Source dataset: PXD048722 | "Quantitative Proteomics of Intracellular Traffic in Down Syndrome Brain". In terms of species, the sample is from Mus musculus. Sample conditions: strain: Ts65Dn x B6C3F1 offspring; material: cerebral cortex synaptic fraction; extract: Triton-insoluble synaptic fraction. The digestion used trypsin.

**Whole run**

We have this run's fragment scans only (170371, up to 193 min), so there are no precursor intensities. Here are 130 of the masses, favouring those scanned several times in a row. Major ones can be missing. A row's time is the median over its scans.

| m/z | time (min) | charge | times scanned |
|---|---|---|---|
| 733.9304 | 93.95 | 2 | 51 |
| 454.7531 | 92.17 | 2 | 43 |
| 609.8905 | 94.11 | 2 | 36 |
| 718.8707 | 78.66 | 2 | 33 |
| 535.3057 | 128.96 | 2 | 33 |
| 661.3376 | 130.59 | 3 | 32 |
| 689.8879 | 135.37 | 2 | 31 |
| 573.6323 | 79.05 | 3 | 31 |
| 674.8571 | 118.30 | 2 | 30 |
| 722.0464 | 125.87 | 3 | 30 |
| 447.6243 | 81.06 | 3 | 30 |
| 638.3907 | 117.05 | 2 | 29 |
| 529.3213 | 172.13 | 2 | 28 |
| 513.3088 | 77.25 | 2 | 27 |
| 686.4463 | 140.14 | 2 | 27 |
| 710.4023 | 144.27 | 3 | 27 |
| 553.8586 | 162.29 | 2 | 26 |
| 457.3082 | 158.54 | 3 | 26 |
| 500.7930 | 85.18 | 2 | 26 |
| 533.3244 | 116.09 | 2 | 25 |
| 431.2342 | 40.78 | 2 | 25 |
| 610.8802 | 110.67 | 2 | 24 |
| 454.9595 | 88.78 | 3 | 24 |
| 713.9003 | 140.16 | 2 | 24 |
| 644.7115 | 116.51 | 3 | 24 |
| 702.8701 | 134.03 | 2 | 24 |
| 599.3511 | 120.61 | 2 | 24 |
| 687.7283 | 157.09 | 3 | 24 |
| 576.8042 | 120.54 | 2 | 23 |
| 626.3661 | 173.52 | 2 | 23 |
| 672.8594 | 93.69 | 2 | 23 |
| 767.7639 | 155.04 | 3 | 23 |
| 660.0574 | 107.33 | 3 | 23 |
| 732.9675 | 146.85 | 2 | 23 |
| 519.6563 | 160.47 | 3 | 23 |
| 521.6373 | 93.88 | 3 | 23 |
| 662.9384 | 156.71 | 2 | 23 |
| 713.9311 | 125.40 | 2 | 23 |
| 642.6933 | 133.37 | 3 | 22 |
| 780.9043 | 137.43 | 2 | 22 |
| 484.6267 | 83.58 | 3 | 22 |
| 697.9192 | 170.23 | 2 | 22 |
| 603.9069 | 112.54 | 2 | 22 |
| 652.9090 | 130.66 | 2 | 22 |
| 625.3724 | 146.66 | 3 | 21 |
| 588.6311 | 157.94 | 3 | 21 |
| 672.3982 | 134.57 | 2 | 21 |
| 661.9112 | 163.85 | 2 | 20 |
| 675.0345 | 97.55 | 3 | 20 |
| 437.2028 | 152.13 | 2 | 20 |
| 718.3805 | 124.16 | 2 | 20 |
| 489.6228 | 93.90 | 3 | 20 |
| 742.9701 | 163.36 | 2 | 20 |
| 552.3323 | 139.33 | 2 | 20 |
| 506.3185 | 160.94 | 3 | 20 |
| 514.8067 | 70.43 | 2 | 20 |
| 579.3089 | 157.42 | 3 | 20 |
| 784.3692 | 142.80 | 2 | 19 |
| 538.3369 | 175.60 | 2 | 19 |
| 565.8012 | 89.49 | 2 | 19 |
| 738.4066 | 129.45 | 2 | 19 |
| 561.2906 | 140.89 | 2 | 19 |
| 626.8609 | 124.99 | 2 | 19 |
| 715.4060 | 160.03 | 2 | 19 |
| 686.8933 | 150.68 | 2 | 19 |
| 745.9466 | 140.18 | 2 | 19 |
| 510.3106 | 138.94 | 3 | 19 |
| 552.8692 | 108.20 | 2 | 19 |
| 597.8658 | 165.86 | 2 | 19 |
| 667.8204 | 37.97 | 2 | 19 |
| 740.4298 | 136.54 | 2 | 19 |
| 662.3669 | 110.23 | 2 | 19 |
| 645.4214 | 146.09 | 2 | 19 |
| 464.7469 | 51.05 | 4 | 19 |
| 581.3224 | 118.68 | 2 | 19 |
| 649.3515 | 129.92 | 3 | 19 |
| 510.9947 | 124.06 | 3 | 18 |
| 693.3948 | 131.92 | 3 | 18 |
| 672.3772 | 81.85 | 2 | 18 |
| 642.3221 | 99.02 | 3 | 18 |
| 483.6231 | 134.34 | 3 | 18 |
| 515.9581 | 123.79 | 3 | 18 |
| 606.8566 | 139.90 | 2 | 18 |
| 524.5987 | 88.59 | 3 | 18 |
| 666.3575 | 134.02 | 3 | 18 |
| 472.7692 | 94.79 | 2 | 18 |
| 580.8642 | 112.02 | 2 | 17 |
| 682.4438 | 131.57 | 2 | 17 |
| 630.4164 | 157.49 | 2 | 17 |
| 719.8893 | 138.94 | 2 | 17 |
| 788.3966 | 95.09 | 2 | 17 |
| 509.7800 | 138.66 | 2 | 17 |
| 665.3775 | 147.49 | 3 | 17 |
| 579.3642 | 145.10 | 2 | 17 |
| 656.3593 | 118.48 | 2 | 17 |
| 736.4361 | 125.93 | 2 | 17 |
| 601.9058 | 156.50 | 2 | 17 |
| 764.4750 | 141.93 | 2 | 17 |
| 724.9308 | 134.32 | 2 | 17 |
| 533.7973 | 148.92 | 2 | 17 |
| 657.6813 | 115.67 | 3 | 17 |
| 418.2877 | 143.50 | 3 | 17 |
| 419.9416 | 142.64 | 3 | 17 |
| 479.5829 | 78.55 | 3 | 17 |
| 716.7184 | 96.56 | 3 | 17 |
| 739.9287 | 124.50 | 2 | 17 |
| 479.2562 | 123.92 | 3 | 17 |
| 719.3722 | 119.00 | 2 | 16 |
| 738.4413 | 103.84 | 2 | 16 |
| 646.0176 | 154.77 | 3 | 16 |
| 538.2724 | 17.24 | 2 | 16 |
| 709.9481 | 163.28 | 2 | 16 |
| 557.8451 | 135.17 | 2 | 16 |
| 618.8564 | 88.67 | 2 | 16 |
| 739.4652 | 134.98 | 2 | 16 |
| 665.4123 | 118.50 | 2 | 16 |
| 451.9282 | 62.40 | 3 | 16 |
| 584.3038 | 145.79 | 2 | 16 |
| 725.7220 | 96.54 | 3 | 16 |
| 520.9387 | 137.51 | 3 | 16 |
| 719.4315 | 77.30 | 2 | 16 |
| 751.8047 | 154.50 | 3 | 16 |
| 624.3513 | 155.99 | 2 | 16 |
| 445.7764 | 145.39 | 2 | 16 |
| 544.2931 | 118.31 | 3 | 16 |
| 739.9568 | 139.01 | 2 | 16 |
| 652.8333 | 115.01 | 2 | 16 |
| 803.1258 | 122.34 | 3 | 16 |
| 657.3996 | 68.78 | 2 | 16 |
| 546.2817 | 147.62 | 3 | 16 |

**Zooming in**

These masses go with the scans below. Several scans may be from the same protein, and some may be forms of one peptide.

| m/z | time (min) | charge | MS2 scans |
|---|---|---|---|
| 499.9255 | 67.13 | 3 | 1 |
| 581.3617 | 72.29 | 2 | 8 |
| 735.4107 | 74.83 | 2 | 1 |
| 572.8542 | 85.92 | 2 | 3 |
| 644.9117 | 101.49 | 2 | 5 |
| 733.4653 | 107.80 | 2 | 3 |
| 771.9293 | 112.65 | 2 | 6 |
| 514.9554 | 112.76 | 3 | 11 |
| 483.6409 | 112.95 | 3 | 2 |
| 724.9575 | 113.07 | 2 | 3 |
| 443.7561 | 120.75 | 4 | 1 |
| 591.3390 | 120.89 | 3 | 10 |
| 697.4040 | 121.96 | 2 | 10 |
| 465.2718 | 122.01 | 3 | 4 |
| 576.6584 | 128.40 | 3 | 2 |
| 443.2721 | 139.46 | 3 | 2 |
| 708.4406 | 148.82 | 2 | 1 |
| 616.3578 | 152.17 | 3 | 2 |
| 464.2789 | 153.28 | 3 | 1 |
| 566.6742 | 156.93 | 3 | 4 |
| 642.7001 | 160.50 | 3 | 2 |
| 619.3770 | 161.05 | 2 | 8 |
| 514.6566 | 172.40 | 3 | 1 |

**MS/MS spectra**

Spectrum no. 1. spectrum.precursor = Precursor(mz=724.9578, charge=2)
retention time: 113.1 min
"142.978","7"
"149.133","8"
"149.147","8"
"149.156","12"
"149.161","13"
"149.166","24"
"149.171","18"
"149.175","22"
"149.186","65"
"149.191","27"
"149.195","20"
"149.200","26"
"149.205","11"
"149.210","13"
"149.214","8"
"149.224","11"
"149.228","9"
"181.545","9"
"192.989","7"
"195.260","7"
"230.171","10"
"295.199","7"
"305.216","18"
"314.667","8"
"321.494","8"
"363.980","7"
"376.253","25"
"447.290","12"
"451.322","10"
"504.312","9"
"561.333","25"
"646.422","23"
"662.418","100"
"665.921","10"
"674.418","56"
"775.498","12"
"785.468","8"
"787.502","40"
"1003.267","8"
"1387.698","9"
Possible identities:
- [TMTpro]-AAGGLLPGGK[TMTpro] (confidence 0.99)
Source protein: Striatin-interacting protein 1 (Strip1, Q8C079)
Interpreted peaks:
mz,ion
305.216,intact tag
376.253,b_1
447.290,b_2
451.322,y_1
504.312,b_3
561.333,b_4
646.422,a_5
662.418,y_4
674.418,b_5
775.498,y_5
787.502,b_6

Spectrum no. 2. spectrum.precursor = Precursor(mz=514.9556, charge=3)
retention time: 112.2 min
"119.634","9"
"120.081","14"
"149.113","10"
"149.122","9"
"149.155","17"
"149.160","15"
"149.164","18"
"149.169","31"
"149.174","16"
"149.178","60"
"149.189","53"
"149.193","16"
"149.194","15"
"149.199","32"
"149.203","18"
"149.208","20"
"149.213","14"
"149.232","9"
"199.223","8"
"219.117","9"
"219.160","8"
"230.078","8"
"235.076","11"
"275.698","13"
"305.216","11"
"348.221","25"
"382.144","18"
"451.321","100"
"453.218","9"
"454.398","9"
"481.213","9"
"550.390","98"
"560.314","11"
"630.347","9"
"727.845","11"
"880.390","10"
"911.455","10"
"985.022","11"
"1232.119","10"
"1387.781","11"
Possible identities:
- FSM[Oxidation]VIDNGIVK[TMTpro] (confidence 0.99)
Source protein: Peroxiredoxin-5, mitochondrial (Prdx5, P99029)
Interpreted peaks:
mz,ion
120.081,Imm-F
275.698,y_2²⁺
305.216,intact tag
382.144,b_3
451.321,y_1
453.218,a_4
481.213,b_4
550.390,y_2
880.390,b_8

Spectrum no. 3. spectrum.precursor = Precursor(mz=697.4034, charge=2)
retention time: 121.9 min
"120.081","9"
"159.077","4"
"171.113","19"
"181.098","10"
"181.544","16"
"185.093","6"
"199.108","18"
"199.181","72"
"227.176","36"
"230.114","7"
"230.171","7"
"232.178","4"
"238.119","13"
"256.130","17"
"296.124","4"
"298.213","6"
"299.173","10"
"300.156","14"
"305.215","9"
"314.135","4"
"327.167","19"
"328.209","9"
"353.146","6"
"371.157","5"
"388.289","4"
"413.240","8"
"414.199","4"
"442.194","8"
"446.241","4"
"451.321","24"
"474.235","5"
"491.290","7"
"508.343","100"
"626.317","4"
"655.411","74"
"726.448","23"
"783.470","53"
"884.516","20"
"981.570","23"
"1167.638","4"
Possible identities:
- LLADPTGAFGK[TMTpro] (confidence 0.99)
Source protein: Peroxiredoxin-5, mitochondrial (Prdx5, P99029)
Interpreted peaks:
mz,ion
120.081,Imm-F
159.077,internal-TG
171.113,internal-PT-CO
181.098,internal-PT-H2O
199.108,internal-PT
199.181,a_2
227.176,b_2
230.114,internal-TGA
238.119,internal-PTG-H2O
256.130,internal-PTG
296.124,internal-DPT-H2O
298.213,b_3
300.156,internal-LAD
305.215,intact tag
314.135,internal-DPT
327.167,internal-PTGA
371.157,internal-DPTG
413.240,b_4
451.321,y_1
474.235,internal-PTGAF
491.290,y_7²⁺
508.343,y_2
655.411,y_3
726.448,y_4
783.470,y_5
884.516,y_6
981.570,y_7
1167.638,y_9

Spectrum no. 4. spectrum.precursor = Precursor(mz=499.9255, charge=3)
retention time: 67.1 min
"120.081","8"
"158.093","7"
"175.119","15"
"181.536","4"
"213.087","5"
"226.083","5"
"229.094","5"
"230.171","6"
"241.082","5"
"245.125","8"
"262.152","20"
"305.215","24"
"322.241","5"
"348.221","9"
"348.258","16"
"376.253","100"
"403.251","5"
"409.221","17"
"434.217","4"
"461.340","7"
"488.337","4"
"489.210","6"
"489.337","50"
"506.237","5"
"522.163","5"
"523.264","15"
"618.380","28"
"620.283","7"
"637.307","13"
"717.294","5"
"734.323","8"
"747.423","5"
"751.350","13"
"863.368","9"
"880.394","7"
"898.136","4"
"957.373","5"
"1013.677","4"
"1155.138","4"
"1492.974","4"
Possible identities:
- [TMTpro]-ALEENNNFSR (confidence 0.99)
Source protein: Stathmin-3 (Stmn3, O70166)
Interpreted peaks:
mz,ion
120.081,Imm-F
158.093,y_1-NH3
175.119,y_1
229.094,internal-NN
245.125,y_2-NH3
262.152,y_2
305.215,intact tag
348.258,a_1
376.253,b_1
409.221,y_3
461.340,a_2
489.337,b_2
506.237,y_4-NH3
523.264,y_4
618.380,b_3
620.283,y_5-NH3
637.307,y_5
734.323,y_6-NH3
747.423,b_4
751.350,y_6
863.368,y_7-NH3
880.394,y_7

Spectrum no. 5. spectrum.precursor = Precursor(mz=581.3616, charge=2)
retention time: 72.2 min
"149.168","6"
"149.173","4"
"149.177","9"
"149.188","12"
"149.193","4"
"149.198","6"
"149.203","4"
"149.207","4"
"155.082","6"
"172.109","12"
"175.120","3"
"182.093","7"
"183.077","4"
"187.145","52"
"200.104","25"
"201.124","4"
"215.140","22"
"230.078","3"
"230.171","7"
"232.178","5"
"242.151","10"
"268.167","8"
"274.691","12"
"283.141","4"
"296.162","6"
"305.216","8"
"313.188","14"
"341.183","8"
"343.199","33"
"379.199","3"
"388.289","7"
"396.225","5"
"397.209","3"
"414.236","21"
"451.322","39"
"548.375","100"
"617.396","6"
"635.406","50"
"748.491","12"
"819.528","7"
Possible identities:
- TLQAISPK[TMTpro] (confidence 0.99)
Source protein: Isoform 3 of Receptor-type tyrosine-protein phosphatase S (Ptprs, B0V2N1-3)
Interpreted peaks:
mz,ion
172.109,internal-QA-CO
187.145,a_2
200.104,internal-QA
201.124,internal-IS
215.140,b_2
242.151,internal-LQ
305.216,intact tag
313.188,internal-LQA
343.199,b_3
396.225,b_4-H2O
397.209,b_4-NH3
414.236,b_4
451.322,y_1
548.375,y_2
617.396,y_3-H2O
635.406,y_3
748.491,y_4
819.528,y_5

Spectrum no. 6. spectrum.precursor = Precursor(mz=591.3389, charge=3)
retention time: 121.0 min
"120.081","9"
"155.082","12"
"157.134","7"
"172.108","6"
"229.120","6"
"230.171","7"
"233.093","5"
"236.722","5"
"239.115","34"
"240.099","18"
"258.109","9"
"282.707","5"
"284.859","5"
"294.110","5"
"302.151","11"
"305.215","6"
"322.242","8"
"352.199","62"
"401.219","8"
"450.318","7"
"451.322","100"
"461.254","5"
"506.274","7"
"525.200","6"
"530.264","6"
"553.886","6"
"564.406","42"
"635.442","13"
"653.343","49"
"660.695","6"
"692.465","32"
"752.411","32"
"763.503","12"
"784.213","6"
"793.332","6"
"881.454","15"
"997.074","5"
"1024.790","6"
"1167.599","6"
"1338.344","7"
Possible identities:
- THLPGFVEQAGALK[TMTpro] (confidence 0.99)
Source protein: Peroxiredoxin-5, mitochondrial (Prdx5, P99029)
Interpreted peaks:
mz,ion
120.081,Imm-F
155.082,internal-PG
229.120,internal-VE
239.115,b_2
240.099,internal-EQ-H2O
258.109,internal-EQ
282.707,y_2²⁺
302.151,internal-PGF
305.215,intact tag
352.199,b_3
401.219,internal-PGFV
451.322,y_1
506.274,b_5
530.264,internal-PGFVE
564.406,y_2
635.442,y_3
653.343,b_6
692.465,y_4
752.411,b_7
763.503,y_5
881.454,b_8

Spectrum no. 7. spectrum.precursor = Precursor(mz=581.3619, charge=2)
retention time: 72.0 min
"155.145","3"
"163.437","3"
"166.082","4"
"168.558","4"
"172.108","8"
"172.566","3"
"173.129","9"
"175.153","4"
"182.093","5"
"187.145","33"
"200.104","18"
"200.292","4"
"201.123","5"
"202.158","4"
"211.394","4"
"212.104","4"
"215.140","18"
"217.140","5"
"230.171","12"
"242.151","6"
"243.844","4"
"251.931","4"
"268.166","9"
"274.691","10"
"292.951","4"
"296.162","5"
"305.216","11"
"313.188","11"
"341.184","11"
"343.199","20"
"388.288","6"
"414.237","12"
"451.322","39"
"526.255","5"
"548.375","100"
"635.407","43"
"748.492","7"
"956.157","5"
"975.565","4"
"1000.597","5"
Same precursor as scan 5 and at about the same time. The peaks in common include that scan's b_2, b_3, b_4, y_1, y_2, y_3 and y_4.
Possible identities:
- TLQAISPK[TMTpro] (confidence 0.99)
Source protein: Isoform 3 of Receptor-type tyrosine-protein phosphatase S (Ptprs, B0V2N1-3)
Interpreted peaks:
mz,ion
172.108,internal-QA-CO
173.129,internal-IS-CO
187.145,a_2
200.104,internal-QA
201.123,internal-IS
215.140,b_2
242.151,internal-LQ
305.216,intact tag
313.188,internal-LQA
343.199,b_3
414.237,b_4
451.322,y_1
548.375,y_2
635.407,y_3
748.492,y_4

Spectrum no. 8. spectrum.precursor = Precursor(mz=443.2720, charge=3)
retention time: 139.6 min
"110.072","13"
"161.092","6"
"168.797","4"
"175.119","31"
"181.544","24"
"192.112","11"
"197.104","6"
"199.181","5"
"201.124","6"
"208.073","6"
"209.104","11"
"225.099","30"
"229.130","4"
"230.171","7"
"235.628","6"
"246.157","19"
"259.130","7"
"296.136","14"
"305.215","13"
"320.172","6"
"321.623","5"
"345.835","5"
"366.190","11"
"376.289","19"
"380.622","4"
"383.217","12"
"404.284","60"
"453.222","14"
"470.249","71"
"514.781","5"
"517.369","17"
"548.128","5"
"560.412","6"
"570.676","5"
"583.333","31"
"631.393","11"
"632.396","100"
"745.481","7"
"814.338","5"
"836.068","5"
Possible identities:
- [TMTpro]-VLDIISHAR (confidence 0.99)
Source protein: Large ribosomal subunit protein mL37 (Mrpl37, Q921S7)
Interpreted peaks:
mz,ion
110.072,Imm-H
175.119,y_1
192.112,y_3²⁺
197.104,internal-SH-CO
201.124,internal-IS
209.104,internal-HA
225.099,internal-SH
229.130,y_2-NH3
235.628,y_4²⁺
246.157,y_2
296.136,internal-SHA
305.215,intact tag
366.190,y_3-NH3
376.289,a_1
383.217,y_3
404.284,b_1
453.222,y_4-NH3
470.249,y_4
517.369,b_2
583.333,y_5
632.396,b_3
745.481,b_4

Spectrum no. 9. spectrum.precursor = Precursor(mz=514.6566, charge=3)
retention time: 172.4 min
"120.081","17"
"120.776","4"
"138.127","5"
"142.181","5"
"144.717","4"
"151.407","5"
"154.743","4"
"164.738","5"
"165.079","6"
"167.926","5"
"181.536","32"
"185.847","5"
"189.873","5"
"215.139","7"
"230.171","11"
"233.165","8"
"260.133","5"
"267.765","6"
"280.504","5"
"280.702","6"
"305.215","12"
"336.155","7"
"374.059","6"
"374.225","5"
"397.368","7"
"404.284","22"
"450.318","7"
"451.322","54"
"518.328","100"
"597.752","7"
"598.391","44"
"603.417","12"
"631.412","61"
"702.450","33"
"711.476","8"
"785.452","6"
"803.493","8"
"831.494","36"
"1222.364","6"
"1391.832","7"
Possible identities:
- [TMTpro]-VNLAELFK[TMTpro] (confidence 0.99)
Source protein: Peroxiredoxin-5, mitochondrial (Prdx5, P99029)
Interpreted peaks:
mz,ion
120.081,Imm-F
305.215,intact tag
404.284,b_1
451.322,y_1
518.328,b_2
598.391,y_2
603.417,a_3
631.412,b_3
702.450,b_4
711.476,y_3
803.493,a_5
831.494,b_5

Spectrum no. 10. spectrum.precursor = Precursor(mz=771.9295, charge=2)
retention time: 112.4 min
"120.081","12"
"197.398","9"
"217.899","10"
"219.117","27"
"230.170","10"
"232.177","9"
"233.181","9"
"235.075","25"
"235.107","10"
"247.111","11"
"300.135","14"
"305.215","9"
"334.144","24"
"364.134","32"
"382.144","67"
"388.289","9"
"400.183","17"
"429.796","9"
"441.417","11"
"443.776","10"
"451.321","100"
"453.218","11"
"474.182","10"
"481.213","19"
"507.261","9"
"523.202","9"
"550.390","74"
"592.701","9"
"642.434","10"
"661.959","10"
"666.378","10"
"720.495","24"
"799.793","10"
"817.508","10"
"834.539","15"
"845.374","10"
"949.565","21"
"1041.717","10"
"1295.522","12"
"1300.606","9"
The same neutral mass as scan 2, at another charge and at about the same time. The peaks in common include scan 2's b_3, b_4, y_1 and y_2.
Possible identities:
- FSM[Oxidation]VIDNGIVK[TMTpro] (confidence 0.99)
Source protein: Peroxiredoxin-5, mitochondrial (Prdx5, P99029)
Interpreted peaks:
mz,ion
120.081,Imm-F
219.117,internal-M[Oxidation]V-CO
235.075,internal-SM[Oxidation]
235.107,b_2
247.111,internal-M[Oxidation]V
305.215,intact tag
334.144,internal-SM[Oxidation]V
364.134,b_3-H2O
382.144,b_3
400.183,internal-IDNG
451.321,y_1
453.218,a_4
481.213,b_4
550.390,y_2
720.495,y_4
817.508,y_5-NH3
834.539,y_5
949.565,y_6

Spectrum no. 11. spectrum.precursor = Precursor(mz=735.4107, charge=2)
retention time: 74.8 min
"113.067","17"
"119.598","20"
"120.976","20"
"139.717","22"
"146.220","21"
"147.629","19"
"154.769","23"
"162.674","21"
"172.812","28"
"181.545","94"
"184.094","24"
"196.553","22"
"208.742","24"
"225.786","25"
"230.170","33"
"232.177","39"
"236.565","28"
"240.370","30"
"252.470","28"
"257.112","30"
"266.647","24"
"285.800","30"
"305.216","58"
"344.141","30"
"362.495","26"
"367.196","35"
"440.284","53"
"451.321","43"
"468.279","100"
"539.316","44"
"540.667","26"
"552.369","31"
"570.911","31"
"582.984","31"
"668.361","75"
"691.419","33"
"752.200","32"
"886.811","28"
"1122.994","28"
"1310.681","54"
Possible identities:
- [TMTpro]-YAEYSTK[TMTpro] (confidence 0.95)
Source protein: Diacylglycerol kinase beta (Dgkb, Q6NS52)
Interpreted peaks:
mz,ion
305.216,intact tag
440.284,a_1
451.321,y_1
468.279,b_1
539.316,b_2
552.369,y_2
668.361,b_3

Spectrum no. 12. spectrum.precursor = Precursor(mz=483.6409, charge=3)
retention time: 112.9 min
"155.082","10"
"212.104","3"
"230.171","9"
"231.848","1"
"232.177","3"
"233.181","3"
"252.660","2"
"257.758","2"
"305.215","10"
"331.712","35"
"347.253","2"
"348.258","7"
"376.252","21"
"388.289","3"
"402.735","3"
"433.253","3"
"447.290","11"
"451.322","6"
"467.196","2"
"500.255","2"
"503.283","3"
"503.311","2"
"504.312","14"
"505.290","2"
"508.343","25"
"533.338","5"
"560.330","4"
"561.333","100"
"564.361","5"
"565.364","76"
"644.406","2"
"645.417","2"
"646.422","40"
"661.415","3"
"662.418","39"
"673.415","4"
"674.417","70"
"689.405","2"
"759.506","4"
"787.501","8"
Same neutral mass as scan 1, at another charge and at about the same time. The peaks in common include that scan's b_1, b_2, b_3, b_4, b_5, b_6, y_1 and y_4.
Possible identities:
- [TMTpro]-AAGGLLPGGK[TMTpro] (confidence 0.99)
Source protein: Striatin-interacting protein 1 (Strip1, Q8C079)
Interpreted peaks:
mz,ion
155.082,internal-PG
212.104,internal-PGG
305.215,intact tag
331.712,y_4²⁺
348.258,a_1
376.252,b_1
447.290,b_2
451.322,y_1
504.312,b_3
508.343,y_2
533.338,a_4
561.333,b_4
565.364,y_3
644.406,y_4-H2O
646.422,a_5
662.418,y_4
674.417,b_5
759.506,a_6
787.501,b_6

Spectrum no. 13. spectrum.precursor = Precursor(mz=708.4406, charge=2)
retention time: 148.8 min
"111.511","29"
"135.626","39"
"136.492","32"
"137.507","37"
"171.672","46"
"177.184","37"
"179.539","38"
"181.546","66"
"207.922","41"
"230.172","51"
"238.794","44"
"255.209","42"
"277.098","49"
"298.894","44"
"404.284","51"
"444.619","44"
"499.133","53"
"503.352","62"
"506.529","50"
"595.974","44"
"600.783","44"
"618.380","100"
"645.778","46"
Possible identities:
- [TMTpro]-VVDVFTK[TMTpro] (confidence 0.75)
- something else (confidence 0.25)
Source protein: N-acetyltransferase 8F1 (Nat8f1, Q9JIZ0), if the peptide is right
Interpreted peaks:
mz,ion
404.284,b_1
503.352,b_2
618.380,b_3

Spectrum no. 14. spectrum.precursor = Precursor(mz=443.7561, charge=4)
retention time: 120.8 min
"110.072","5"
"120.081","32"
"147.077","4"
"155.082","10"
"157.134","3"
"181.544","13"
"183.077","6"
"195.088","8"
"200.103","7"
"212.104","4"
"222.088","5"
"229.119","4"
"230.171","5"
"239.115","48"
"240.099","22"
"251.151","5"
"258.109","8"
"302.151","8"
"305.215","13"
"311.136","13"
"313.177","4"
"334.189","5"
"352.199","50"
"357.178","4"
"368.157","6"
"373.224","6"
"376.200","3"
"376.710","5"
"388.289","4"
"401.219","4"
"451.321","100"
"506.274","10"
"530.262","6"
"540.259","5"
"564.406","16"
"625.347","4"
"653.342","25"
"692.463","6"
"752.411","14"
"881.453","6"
The same neutral mass as scan 6, in a different charge state and at about the same time. Shared peaks include scan 6's b_3, b_5, b_6, b_7, b_8, y_1, y_2 and y_4.
Possible identities:
- THLPGFVEQAGALK[TMTpro] (confidence 0.99)
Source protein: Peroxiredoxin-5, mitochondrial (Prdx5, P99029)
Interpreted peaks:
mz,ion
110.072,Imm-H
120.081,Imm-F
155.082,internal-PG
200.103,internal-QA
229.119,internal-VE
239.115,b_2
240.099,internal-EQ-H2O
251.151,internal-HL
258.109,internal-EQ
302.151,internal-PGF
305.215,intact tag
334.189,b_3-H2O
352.199,b_3
357.178,internal-VEQ
376.710,b_7²⁺
401.219,internal-PGFV
451.321,y_1
506.274,b_5
530.262,internal-PGFVE
564.406,y_2
625.347,a_6
653.342,b_6
692.463,y_4
752.411,b_7
881.453,b_8

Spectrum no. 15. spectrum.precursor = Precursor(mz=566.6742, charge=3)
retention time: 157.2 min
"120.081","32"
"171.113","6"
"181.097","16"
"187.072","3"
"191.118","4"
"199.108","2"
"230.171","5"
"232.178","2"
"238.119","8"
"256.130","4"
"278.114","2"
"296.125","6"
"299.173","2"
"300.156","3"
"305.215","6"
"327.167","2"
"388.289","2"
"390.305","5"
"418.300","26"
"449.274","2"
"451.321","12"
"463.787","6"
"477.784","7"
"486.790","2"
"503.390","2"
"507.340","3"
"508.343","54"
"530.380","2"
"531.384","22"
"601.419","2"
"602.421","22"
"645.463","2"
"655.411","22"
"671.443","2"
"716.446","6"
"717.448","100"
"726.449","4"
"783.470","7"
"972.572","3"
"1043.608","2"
Relative to scan 3, this peptide measures about 304.21 Da heavier. Shared peaks include scan 3's y_1, y_2, y_3, y_4 and y_5. Shifted by that mass: scan 3's b_2 to 531.384, b_3 to 602.421, b_4 to 717.448.
Possible identities:
- [TMTpro]-LLADPTGAFGK[TMTpro] (confidence 0.99)
Source protein: Peroxiredoxin-5, mitochondrial (Prdx5, P99029)
Interpreted peaks:
mz,ion
120.081,Imm-F
171.113,internal-PT-CO
181.097,internal-PT-H2O
187.072,internal-AD
199.108,internal-PT
238.119,internal-PTG-H2O
256.130,internal-PTG
300.156,internal-LAD
305.215,intact tag
327.167,internal-PTGA
390.305,a_1
418.300,b_1
451.321,y_1
503.390,a_2
508.343,y_2
531.384,b_2
602.421,b_3
655.411,y_3
717.448,b_4
726.449,y_4
783.470,y_5
972.572,b_7
1043.608,b_8

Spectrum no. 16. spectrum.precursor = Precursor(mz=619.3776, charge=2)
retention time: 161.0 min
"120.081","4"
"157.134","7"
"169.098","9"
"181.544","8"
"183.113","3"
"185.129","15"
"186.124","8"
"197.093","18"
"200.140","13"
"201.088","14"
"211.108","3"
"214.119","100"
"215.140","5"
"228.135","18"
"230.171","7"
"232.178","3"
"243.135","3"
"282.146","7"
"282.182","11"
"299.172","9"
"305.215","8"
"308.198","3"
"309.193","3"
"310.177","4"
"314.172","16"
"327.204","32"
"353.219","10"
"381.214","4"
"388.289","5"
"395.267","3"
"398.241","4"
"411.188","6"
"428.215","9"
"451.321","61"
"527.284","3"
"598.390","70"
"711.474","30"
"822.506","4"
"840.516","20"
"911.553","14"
Compared with scan 9, the neutral mass is about 304.21 Da lighter. Recurring here: that scan's y_1, y_2 and y_3. Moved by the same mass: that scan's b_2 to 214.119, b_3 to 327.204, b_4 to 398.241, b_5 to 527.284.
Possible identities:
- VNLAELFK[TMTpro] (confidence 0.99)
Source protein: Peroxiredoxin-5, mitochondrial (Prdx5, P99029)
Interpreted peaks:
mz,ion
120.081,Imm-F
157.134,internal-LA-CO
185.129,internal-LA
186.124,a_2
197.093,b_2-NH3
200.140,internal-NL-CO
201.088,internal-AE
214.119,b_2
215.140,internal-EL-CO
228.135,internal-NL
243.135,internal-EL
299.172,internal-NLA
305.215,intact tag
309.193,b_3-H2O
310.177,b_3-NH3
314.172,internal-LAE
327.204,b_3
381.214,b_4-NH3
398.241,b_4
428.215,internal-NLAE
451.321,y_1
527.284,b_5
598.390,y_2
711.474,y_3
822.506,y_4-H2O
840.516,y_4
911.553,y_5

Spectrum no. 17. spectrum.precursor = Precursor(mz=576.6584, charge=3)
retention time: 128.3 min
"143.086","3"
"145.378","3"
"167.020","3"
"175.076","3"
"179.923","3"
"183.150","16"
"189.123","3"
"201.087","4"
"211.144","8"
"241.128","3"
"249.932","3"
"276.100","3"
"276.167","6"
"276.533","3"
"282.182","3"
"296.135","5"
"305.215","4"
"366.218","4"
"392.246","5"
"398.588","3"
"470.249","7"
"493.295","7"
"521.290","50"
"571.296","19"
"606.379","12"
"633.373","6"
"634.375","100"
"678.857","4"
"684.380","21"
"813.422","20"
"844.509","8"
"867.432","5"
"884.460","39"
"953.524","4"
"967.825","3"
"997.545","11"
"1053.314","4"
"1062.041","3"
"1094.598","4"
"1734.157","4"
Possible identities:
- [TMTpro]-SELPIAELTGHTR (confidence 0.99)
Source protein: WD repeat-containing protein 26 (Wdr26, Q8C6G8)
Interpreted peaks:
mz,ion
183.150,internal-LP-CO
201.087,internal-AE
211.144,internal-LP
276.167,y_2
282.182,internal-PIA
296.135,internal-TGH
305.215,intact tag
392.246,b_1
470.249,y_4
493.295,a_2
521.290,b_2
571.296,y_5
606.379,a_3
634.375,b_3
684.380,y_6
813.422,y_7
844.509,b_5
867.432,y_8-NH3
884.460,y_8
997.545,y_9
1094.598,y_10

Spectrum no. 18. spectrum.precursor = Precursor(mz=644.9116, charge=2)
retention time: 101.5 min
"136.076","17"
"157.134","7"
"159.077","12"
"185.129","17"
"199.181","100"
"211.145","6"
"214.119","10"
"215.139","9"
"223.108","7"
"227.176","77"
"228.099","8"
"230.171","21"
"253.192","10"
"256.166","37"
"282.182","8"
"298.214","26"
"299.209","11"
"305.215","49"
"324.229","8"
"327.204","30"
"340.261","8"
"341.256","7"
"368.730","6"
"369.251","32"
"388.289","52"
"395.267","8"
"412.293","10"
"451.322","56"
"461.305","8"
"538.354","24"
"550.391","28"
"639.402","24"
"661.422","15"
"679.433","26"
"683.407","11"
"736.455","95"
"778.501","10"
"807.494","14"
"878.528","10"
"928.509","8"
Possible identities:
- ILLAAAPTSK[TMTpro] (confidence 0.99)
Source protein: Striatin-interacting protein 1 (Strip1, Q8C079) (or a close relative)
Interpreted peaks:
mz,ion
157.134,internal-LA-CO
185.129,internal-LA
199.181,a_2
214.119,internal-AAA
227.176,b_2
256.166,internal-LAA
298.214,internal-LLA
305.215,intact tag
327.204,internal-LAAA
340.261,b_3
369.251,internal-LLAA
451.322,y_1
538.354,y_2
639.402,y_3
736.455,y_4
807.494,y_5
878.528,y_6

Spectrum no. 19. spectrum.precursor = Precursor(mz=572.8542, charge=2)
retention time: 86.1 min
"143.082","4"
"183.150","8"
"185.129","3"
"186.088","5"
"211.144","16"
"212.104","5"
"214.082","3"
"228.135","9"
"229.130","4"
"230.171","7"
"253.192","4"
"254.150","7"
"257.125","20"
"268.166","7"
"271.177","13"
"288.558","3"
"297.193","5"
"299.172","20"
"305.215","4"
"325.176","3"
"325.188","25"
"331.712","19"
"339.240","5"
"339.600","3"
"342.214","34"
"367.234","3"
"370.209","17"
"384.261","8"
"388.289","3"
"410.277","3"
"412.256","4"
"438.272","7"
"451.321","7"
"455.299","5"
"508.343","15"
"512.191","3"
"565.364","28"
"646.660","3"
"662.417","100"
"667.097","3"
Compared with scan 12, the neutral mass is about 304.21 Da lighter. Shared peaks include that scan's y_1, y_2, y_3 and y_4. Shifted by that mass: that scan's b_2 to 143.082, b_4 to 257.125, b_5 to 370.209.
Possible identities:
- AAGGLLPGGK[TMTpro] (confidence 0.99)
Source protein: Striatin-interacting protein 1 (Strip1, Q8C079)
Interpreted peaks:
mz,ion
143.082,b_2
183.150,internal-LP-CO
186.088,internal-AGG
211.144,internal-LP
212.104,internal-PGG
228.135,internal-GGL
229.130,a_4
257.125,b_4
268.166,internal-LPG
299.172,internal-AGGL
305.215,intact tag
325.188,internal-LPGG
342.214,a_5
370.209,b_5
451.321,y_1
508.343,y_2
565.364,y_3
662.417,y_4

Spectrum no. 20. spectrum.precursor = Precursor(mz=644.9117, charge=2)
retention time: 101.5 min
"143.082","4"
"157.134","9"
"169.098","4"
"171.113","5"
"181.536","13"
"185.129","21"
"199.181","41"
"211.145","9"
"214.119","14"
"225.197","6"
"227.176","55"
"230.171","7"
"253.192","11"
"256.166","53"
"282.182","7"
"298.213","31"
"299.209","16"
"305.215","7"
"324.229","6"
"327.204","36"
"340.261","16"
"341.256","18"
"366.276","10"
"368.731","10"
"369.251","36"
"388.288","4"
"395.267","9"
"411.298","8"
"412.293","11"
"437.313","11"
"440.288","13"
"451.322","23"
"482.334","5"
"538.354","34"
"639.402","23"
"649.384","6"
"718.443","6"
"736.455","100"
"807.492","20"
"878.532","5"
Same precursor as scan 18 and at about the same time. Shared peaks include scan 18's b_2, b_3, y_1, y_2, y_3, y_4, y_5 and y_6.
Possible identities:
- ILLAAAPTSK[TMTpro] (confidence 0.99)
Source protein: Striatin-interacting protein 1 (Strip1, Q8C079) (or a close relative)
Interpreted peaks:
mz,ion
143.082,internal-AA
157.134,internal-LA-CO
169.098,internal-AP
185.129,internal-LA
199.181,a_2
214.119,internal-AAA
227.176,b_2
256.166,internal-LAA
298.213,internal-LLA
305.215,intact tag
327.204,internal-LAAA
340.261,b_3
369.251,internal-LLAA
411.298,b_4
451.322,y_1
482.334,b_5
538.354,y_2
639.402,y_3
718.443,y_4-H2O
736.455,y_4
807.492,y_5
878.532,y_6

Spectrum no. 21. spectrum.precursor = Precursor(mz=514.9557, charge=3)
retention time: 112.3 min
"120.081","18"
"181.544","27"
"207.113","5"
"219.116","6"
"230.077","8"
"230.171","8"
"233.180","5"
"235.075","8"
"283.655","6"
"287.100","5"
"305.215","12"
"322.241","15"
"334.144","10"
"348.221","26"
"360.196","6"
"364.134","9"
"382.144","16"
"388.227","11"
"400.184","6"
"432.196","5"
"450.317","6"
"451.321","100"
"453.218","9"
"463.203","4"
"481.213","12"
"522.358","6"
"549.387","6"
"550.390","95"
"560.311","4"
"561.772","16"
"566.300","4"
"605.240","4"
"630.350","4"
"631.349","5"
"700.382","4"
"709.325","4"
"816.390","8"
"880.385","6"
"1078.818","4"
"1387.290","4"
The same precursor as scan 2 and at about the same time. Shared peaks include scan 2's b_3, b_4, b_8, y_1 and y_2.
Possible identities:
- FSM[Oxidation]VIDNGIVK[TMTpro] (confidence 0.99)
Source protein: Peroxiredoxin-5, mitochondrial (Prdx5, P99029)
Interpreted peaks:
mz,ion
120.081,Imm-F
207.113,a_2
230.077,internal-DN
235.075,internal-SM[Oxidation]
287.100,internal-DNG
305.215,intact tag
334.144,internal-SM[Oxidation]V
360.196,internal-M[Oxidation]VI
364.134,b_3-H2O
382.144,b_3
400.184,internal-IDNG
451.321,y_1
453.218,a_4
463.203,b_4-H2O
481.213,b_4
550.390,y_2
709.325,b_6
816.390,b_8-CH4SO
880.385,b_8

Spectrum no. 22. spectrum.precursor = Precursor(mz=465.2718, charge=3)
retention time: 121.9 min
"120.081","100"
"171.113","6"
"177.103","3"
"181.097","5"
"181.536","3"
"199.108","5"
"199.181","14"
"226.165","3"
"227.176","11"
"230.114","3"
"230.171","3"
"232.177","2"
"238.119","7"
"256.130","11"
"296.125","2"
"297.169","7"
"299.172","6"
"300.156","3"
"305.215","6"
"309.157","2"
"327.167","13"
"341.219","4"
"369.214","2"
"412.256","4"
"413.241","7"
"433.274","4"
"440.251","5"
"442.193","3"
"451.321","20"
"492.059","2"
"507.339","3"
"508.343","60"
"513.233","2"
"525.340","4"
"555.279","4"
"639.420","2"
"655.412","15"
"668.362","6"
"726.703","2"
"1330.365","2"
The same neutral mass as scan 3, in a different charge state and at about the same time. Recurring here: scan 3's b_2, b_4, y_1, y_2 and y_3.
Possible identities:
- LLADPTGAFGK[TMTpro] (confidence 0.99)
Source protein: Peroxiredoxin-5, mitochondrial (Prdx5, P99029)
Interpreted peaks:
mz,ion
120.081,Imm-F
171.113,internal-PT-CO
181.097,internal-PT-H2O
199.108,internal-PT
199.181,a_2
226.165,y_1²⁺
227.176,b_2
230.114,internal-TGA
238.119,internal-PTG-H2O
256.130,internal-PTG
300.156,internal-LAD
305.215,intact tag
327.167,internal-PTGA
413.241,b_4
451.321,y_1
508.343,y_2
655.412,y_3
668.362,b_7

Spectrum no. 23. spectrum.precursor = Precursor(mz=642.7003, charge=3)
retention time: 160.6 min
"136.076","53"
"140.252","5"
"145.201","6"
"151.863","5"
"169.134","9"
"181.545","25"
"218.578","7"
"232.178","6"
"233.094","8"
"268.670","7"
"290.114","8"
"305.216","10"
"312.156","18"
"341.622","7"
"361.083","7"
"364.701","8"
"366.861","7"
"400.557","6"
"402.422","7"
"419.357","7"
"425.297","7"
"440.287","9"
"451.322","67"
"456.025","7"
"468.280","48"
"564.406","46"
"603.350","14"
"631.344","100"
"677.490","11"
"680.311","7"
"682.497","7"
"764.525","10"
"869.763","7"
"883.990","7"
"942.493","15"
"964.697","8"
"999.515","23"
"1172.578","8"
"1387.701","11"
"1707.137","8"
Possible identities:
- [TMTpro]-YYPVDGYSLLK[TMTpro] (confidence 0.99)
Source protein: Ankyrin repeat and sterile alpha motif domain containing 1B (Anks1b, S4R2H2)
Interpreted peaks:
mz,ion
136.076,Imm-Y
305.216,intact tag
312.156,internal-PVD
440.287,a_1
451.322,y_1
468.280,b_1
564.406,y_2
603.350,a_2
631.344,b_2
677.490,y_3
764.525,y_4
942.493,b_5
999.515,b_6

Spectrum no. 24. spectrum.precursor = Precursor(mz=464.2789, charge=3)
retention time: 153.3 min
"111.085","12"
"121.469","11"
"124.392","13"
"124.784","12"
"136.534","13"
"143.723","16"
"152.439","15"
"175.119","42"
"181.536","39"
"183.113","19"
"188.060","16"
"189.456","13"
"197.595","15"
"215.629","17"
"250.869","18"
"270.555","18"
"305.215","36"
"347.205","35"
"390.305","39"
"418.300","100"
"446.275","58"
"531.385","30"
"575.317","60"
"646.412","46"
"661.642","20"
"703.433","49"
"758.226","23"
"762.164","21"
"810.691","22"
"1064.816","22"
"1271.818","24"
Possible identities:
- [TMTpro]-LLDGLEVTAR (confidence 0.99)
Source protein: Striatin-interacting protein 1 (Strip1, Q8C079)
Interpreted peaks:
mz,ion
175.119,y_1
305.215,intact tag
347.205,y_3
390.305,a_1
418.300,b_1
446.275,y_4
531.385,b_2
575.317,y_5
646.412,b_3
703.433,b_4

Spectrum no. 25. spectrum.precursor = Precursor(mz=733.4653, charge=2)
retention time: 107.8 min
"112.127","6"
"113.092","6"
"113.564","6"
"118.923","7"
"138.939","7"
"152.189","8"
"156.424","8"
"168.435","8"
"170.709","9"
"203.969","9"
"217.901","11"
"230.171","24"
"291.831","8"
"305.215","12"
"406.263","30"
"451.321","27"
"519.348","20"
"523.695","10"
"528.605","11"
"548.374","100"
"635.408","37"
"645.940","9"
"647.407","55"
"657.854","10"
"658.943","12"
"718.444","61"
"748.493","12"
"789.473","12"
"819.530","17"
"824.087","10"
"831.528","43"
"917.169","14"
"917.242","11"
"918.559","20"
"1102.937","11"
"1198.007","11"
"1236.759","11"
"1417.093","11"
Relative to scan 7, this peptide measures about 304.21 Da heavier. Shared peaks include scan 7's y_1, y_2, y_3 and y_4. Shifted by that mass: that scan's b_2 to 519.348, b_3 to 647.407, b_4 to 718.444.
Possible identities:
- [TMTpro]-TLQAISPK[TMTpro] (confidence 0.99)
Source protein: Isoform 3 of Receptor-type tyrosine-protein phosphatase S (Ptprs, B0V2N1-3)
Interpreted peaks:
mz,ion
305.215,intact tag
406.263,b_1
451.321,y_1
519.348,b_2
548.374,y_2
635.408,y_3
647.407,b_3
718.444,b_4
748.493,y_4
819.530,y_5
831.528,b_5
918.559,b_6

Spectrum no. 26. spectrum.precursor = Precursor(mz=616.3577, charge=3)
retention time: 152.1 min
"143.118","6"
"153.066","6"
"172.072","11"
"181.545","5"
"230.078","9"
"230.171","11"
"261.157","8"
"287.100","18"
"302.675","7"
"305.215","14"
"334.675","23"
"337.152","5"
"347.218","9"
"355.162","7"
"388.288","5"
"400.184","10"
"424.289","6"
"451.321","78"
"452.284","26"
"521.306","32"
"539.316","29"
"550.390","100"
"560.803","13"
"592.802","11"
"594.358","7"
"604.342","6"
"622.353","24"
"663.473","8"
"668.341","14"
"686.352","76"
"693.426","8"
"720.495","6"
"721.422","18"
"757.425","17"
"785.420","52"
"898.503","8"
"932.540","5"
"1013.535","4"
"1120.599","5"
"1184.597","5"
Against scan 21, the neutral mass is about 304.21 Da heavier. Shared peaks include scan 21's y_1 and y_2. Moved by the same mass: that scan's b_3 to 686.352, b_4 to 785.420, b_6 to 1013.535, b_8 to 1184.597.
Possible identities:
- [TMTpro]-FSM[Oxidation]VIDNGIVK[TMTpro] (confidence 0.99)
Source protein: Peroxiredoxin-5, mitochondrial (Prdx5, P99029)
Interpreted peaks:
mz,ion
172.072,internal-NG
230.078,internal-DN
287.100,internal-DNG
305.215,intact tag
400.184,internal-IDNG
424.289,a_1
451.321,y_1
452.284,b_1
521.306,b_2-H2O
539.316,b_2
550.390,y_2
622.353,b_3-CH4SO
663.473,y_3
668.341,b_3-H2O
686.352,b_3
720.495,y_4
721.422,b_4-CH4SO
757.425,a_4
785.420,b_4
898.503,b_5
932.540,y_6-NH3
1013.535,b_6
1120.599,b_8-CH4SO
1184.597,b_8

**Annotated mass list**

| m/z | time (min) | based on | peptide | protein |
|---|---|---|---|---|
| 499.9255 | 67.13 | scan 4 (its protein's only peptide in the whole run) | [TMTpro]-ALEENNNFSR | Stmn3 (rests on one peptide) |
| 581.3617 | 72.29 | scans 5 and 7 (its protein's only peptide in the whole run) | TLQAISPK[TMTpro] | Ptprs (rests on one peptide) |
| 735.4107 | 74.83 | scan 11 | [TMTpro]-YAEYSTK[TMTpro] | Dgkb |
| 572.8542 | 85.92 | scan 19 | AAGGLLPGGK[TMTpro] | Strip1 |
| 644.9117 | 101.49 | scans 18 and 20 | ILLAAAPTSK[TMTpro] | Strip1 (or a close relative) |
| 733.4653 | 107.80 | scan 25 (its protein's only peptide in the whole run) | [TMTpro]-TLQAISPK[TMTpro] | Ptprs (rests on one peptide) |
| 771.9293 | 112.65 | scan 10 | FSM[Oxidation]VIDNGIVK[TMTpro] | Prdx5 |
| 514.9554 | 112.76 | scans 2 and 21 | FSM[Oxidation]VIDNGIVK[TMTpro] | Prdx5 |
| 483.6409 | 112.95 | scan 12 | [TMTpro]-AAGGLLPGGK[TMTpro] | Strip1 |
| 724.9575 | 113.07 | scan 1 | [TMTpro]-AAGGLLPGGK[TMTpro] | Strip1 |
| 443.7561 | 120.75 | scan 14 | THLPGFVEQAGALK[TMTpro] | Prdx5 |
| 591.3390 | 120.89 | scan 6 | THLPGFVEQAGALK[TMTpro] | Prdx5 |
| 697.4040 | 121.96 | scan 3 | LLADPTGAFGK[TMTpro] | Prdx5 |
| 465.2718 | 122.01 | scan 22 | LLADPTGAFGK[TMTpro] | Prdx5 |
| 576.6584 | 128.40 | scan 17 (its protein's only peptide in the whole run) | [TMTpro]-SELPIAELTGHTR | Wdr26 (rests on one peptide) |
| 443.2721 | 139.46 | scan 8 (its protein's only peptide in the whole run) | [TMTpro]-VLDIISHAR | Mrpl37 (rests on one peptide) |
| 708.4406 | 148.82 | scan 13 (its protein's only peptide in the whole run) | [TMTpro]-VVDVFTK[TMTpro] (uncertain) | Nat8f1, if the peptide is right (rests on one peptide) |
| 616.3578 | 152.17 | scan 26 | [TMTpro]-FSM[Oxidation]VIDNGIVK[TMTpro] | Prdx5 |
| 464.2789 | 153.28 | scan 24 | [TMTpro]-LLDGLEVTAR | Strip1 |
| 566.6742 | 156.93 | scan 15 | [TMTpro]-LLADPTGAFGK[TMTpro] | Prdx5 |
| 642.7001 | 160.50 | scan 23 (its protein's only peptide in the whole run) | [TMTpro]-YYPVDGYSLLK[TMTpro] | Anks1b (rests on one peptide) |
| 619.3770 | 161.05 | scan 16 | VNLAELFK[TMTpro] | Prdx5 |
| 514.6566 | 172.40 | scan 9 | [TMTpro]-VNLAELFK[TMTpro] | Prdx5 |

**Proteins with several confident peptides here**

- Scans 1, 12, 18, 19, 20 and 24: 3 peptides of Striatin-interacting protein 1 (Strip1, Q8C079). These scans cover residues 38-47, 129-138 and 527-536 of its 837 residues. 1 of the peptides could also come from a close relative.
- Scans 2, 3, 6, 9, 10, 14, 15, 16, 21, 22 and 26: 4 peptides of Peroxiredoxin-5, mitochondrial (Prdx5, P99029). These scans cover residues 72-79, 99-112, 145-155 and 177-187 of its 210 residues.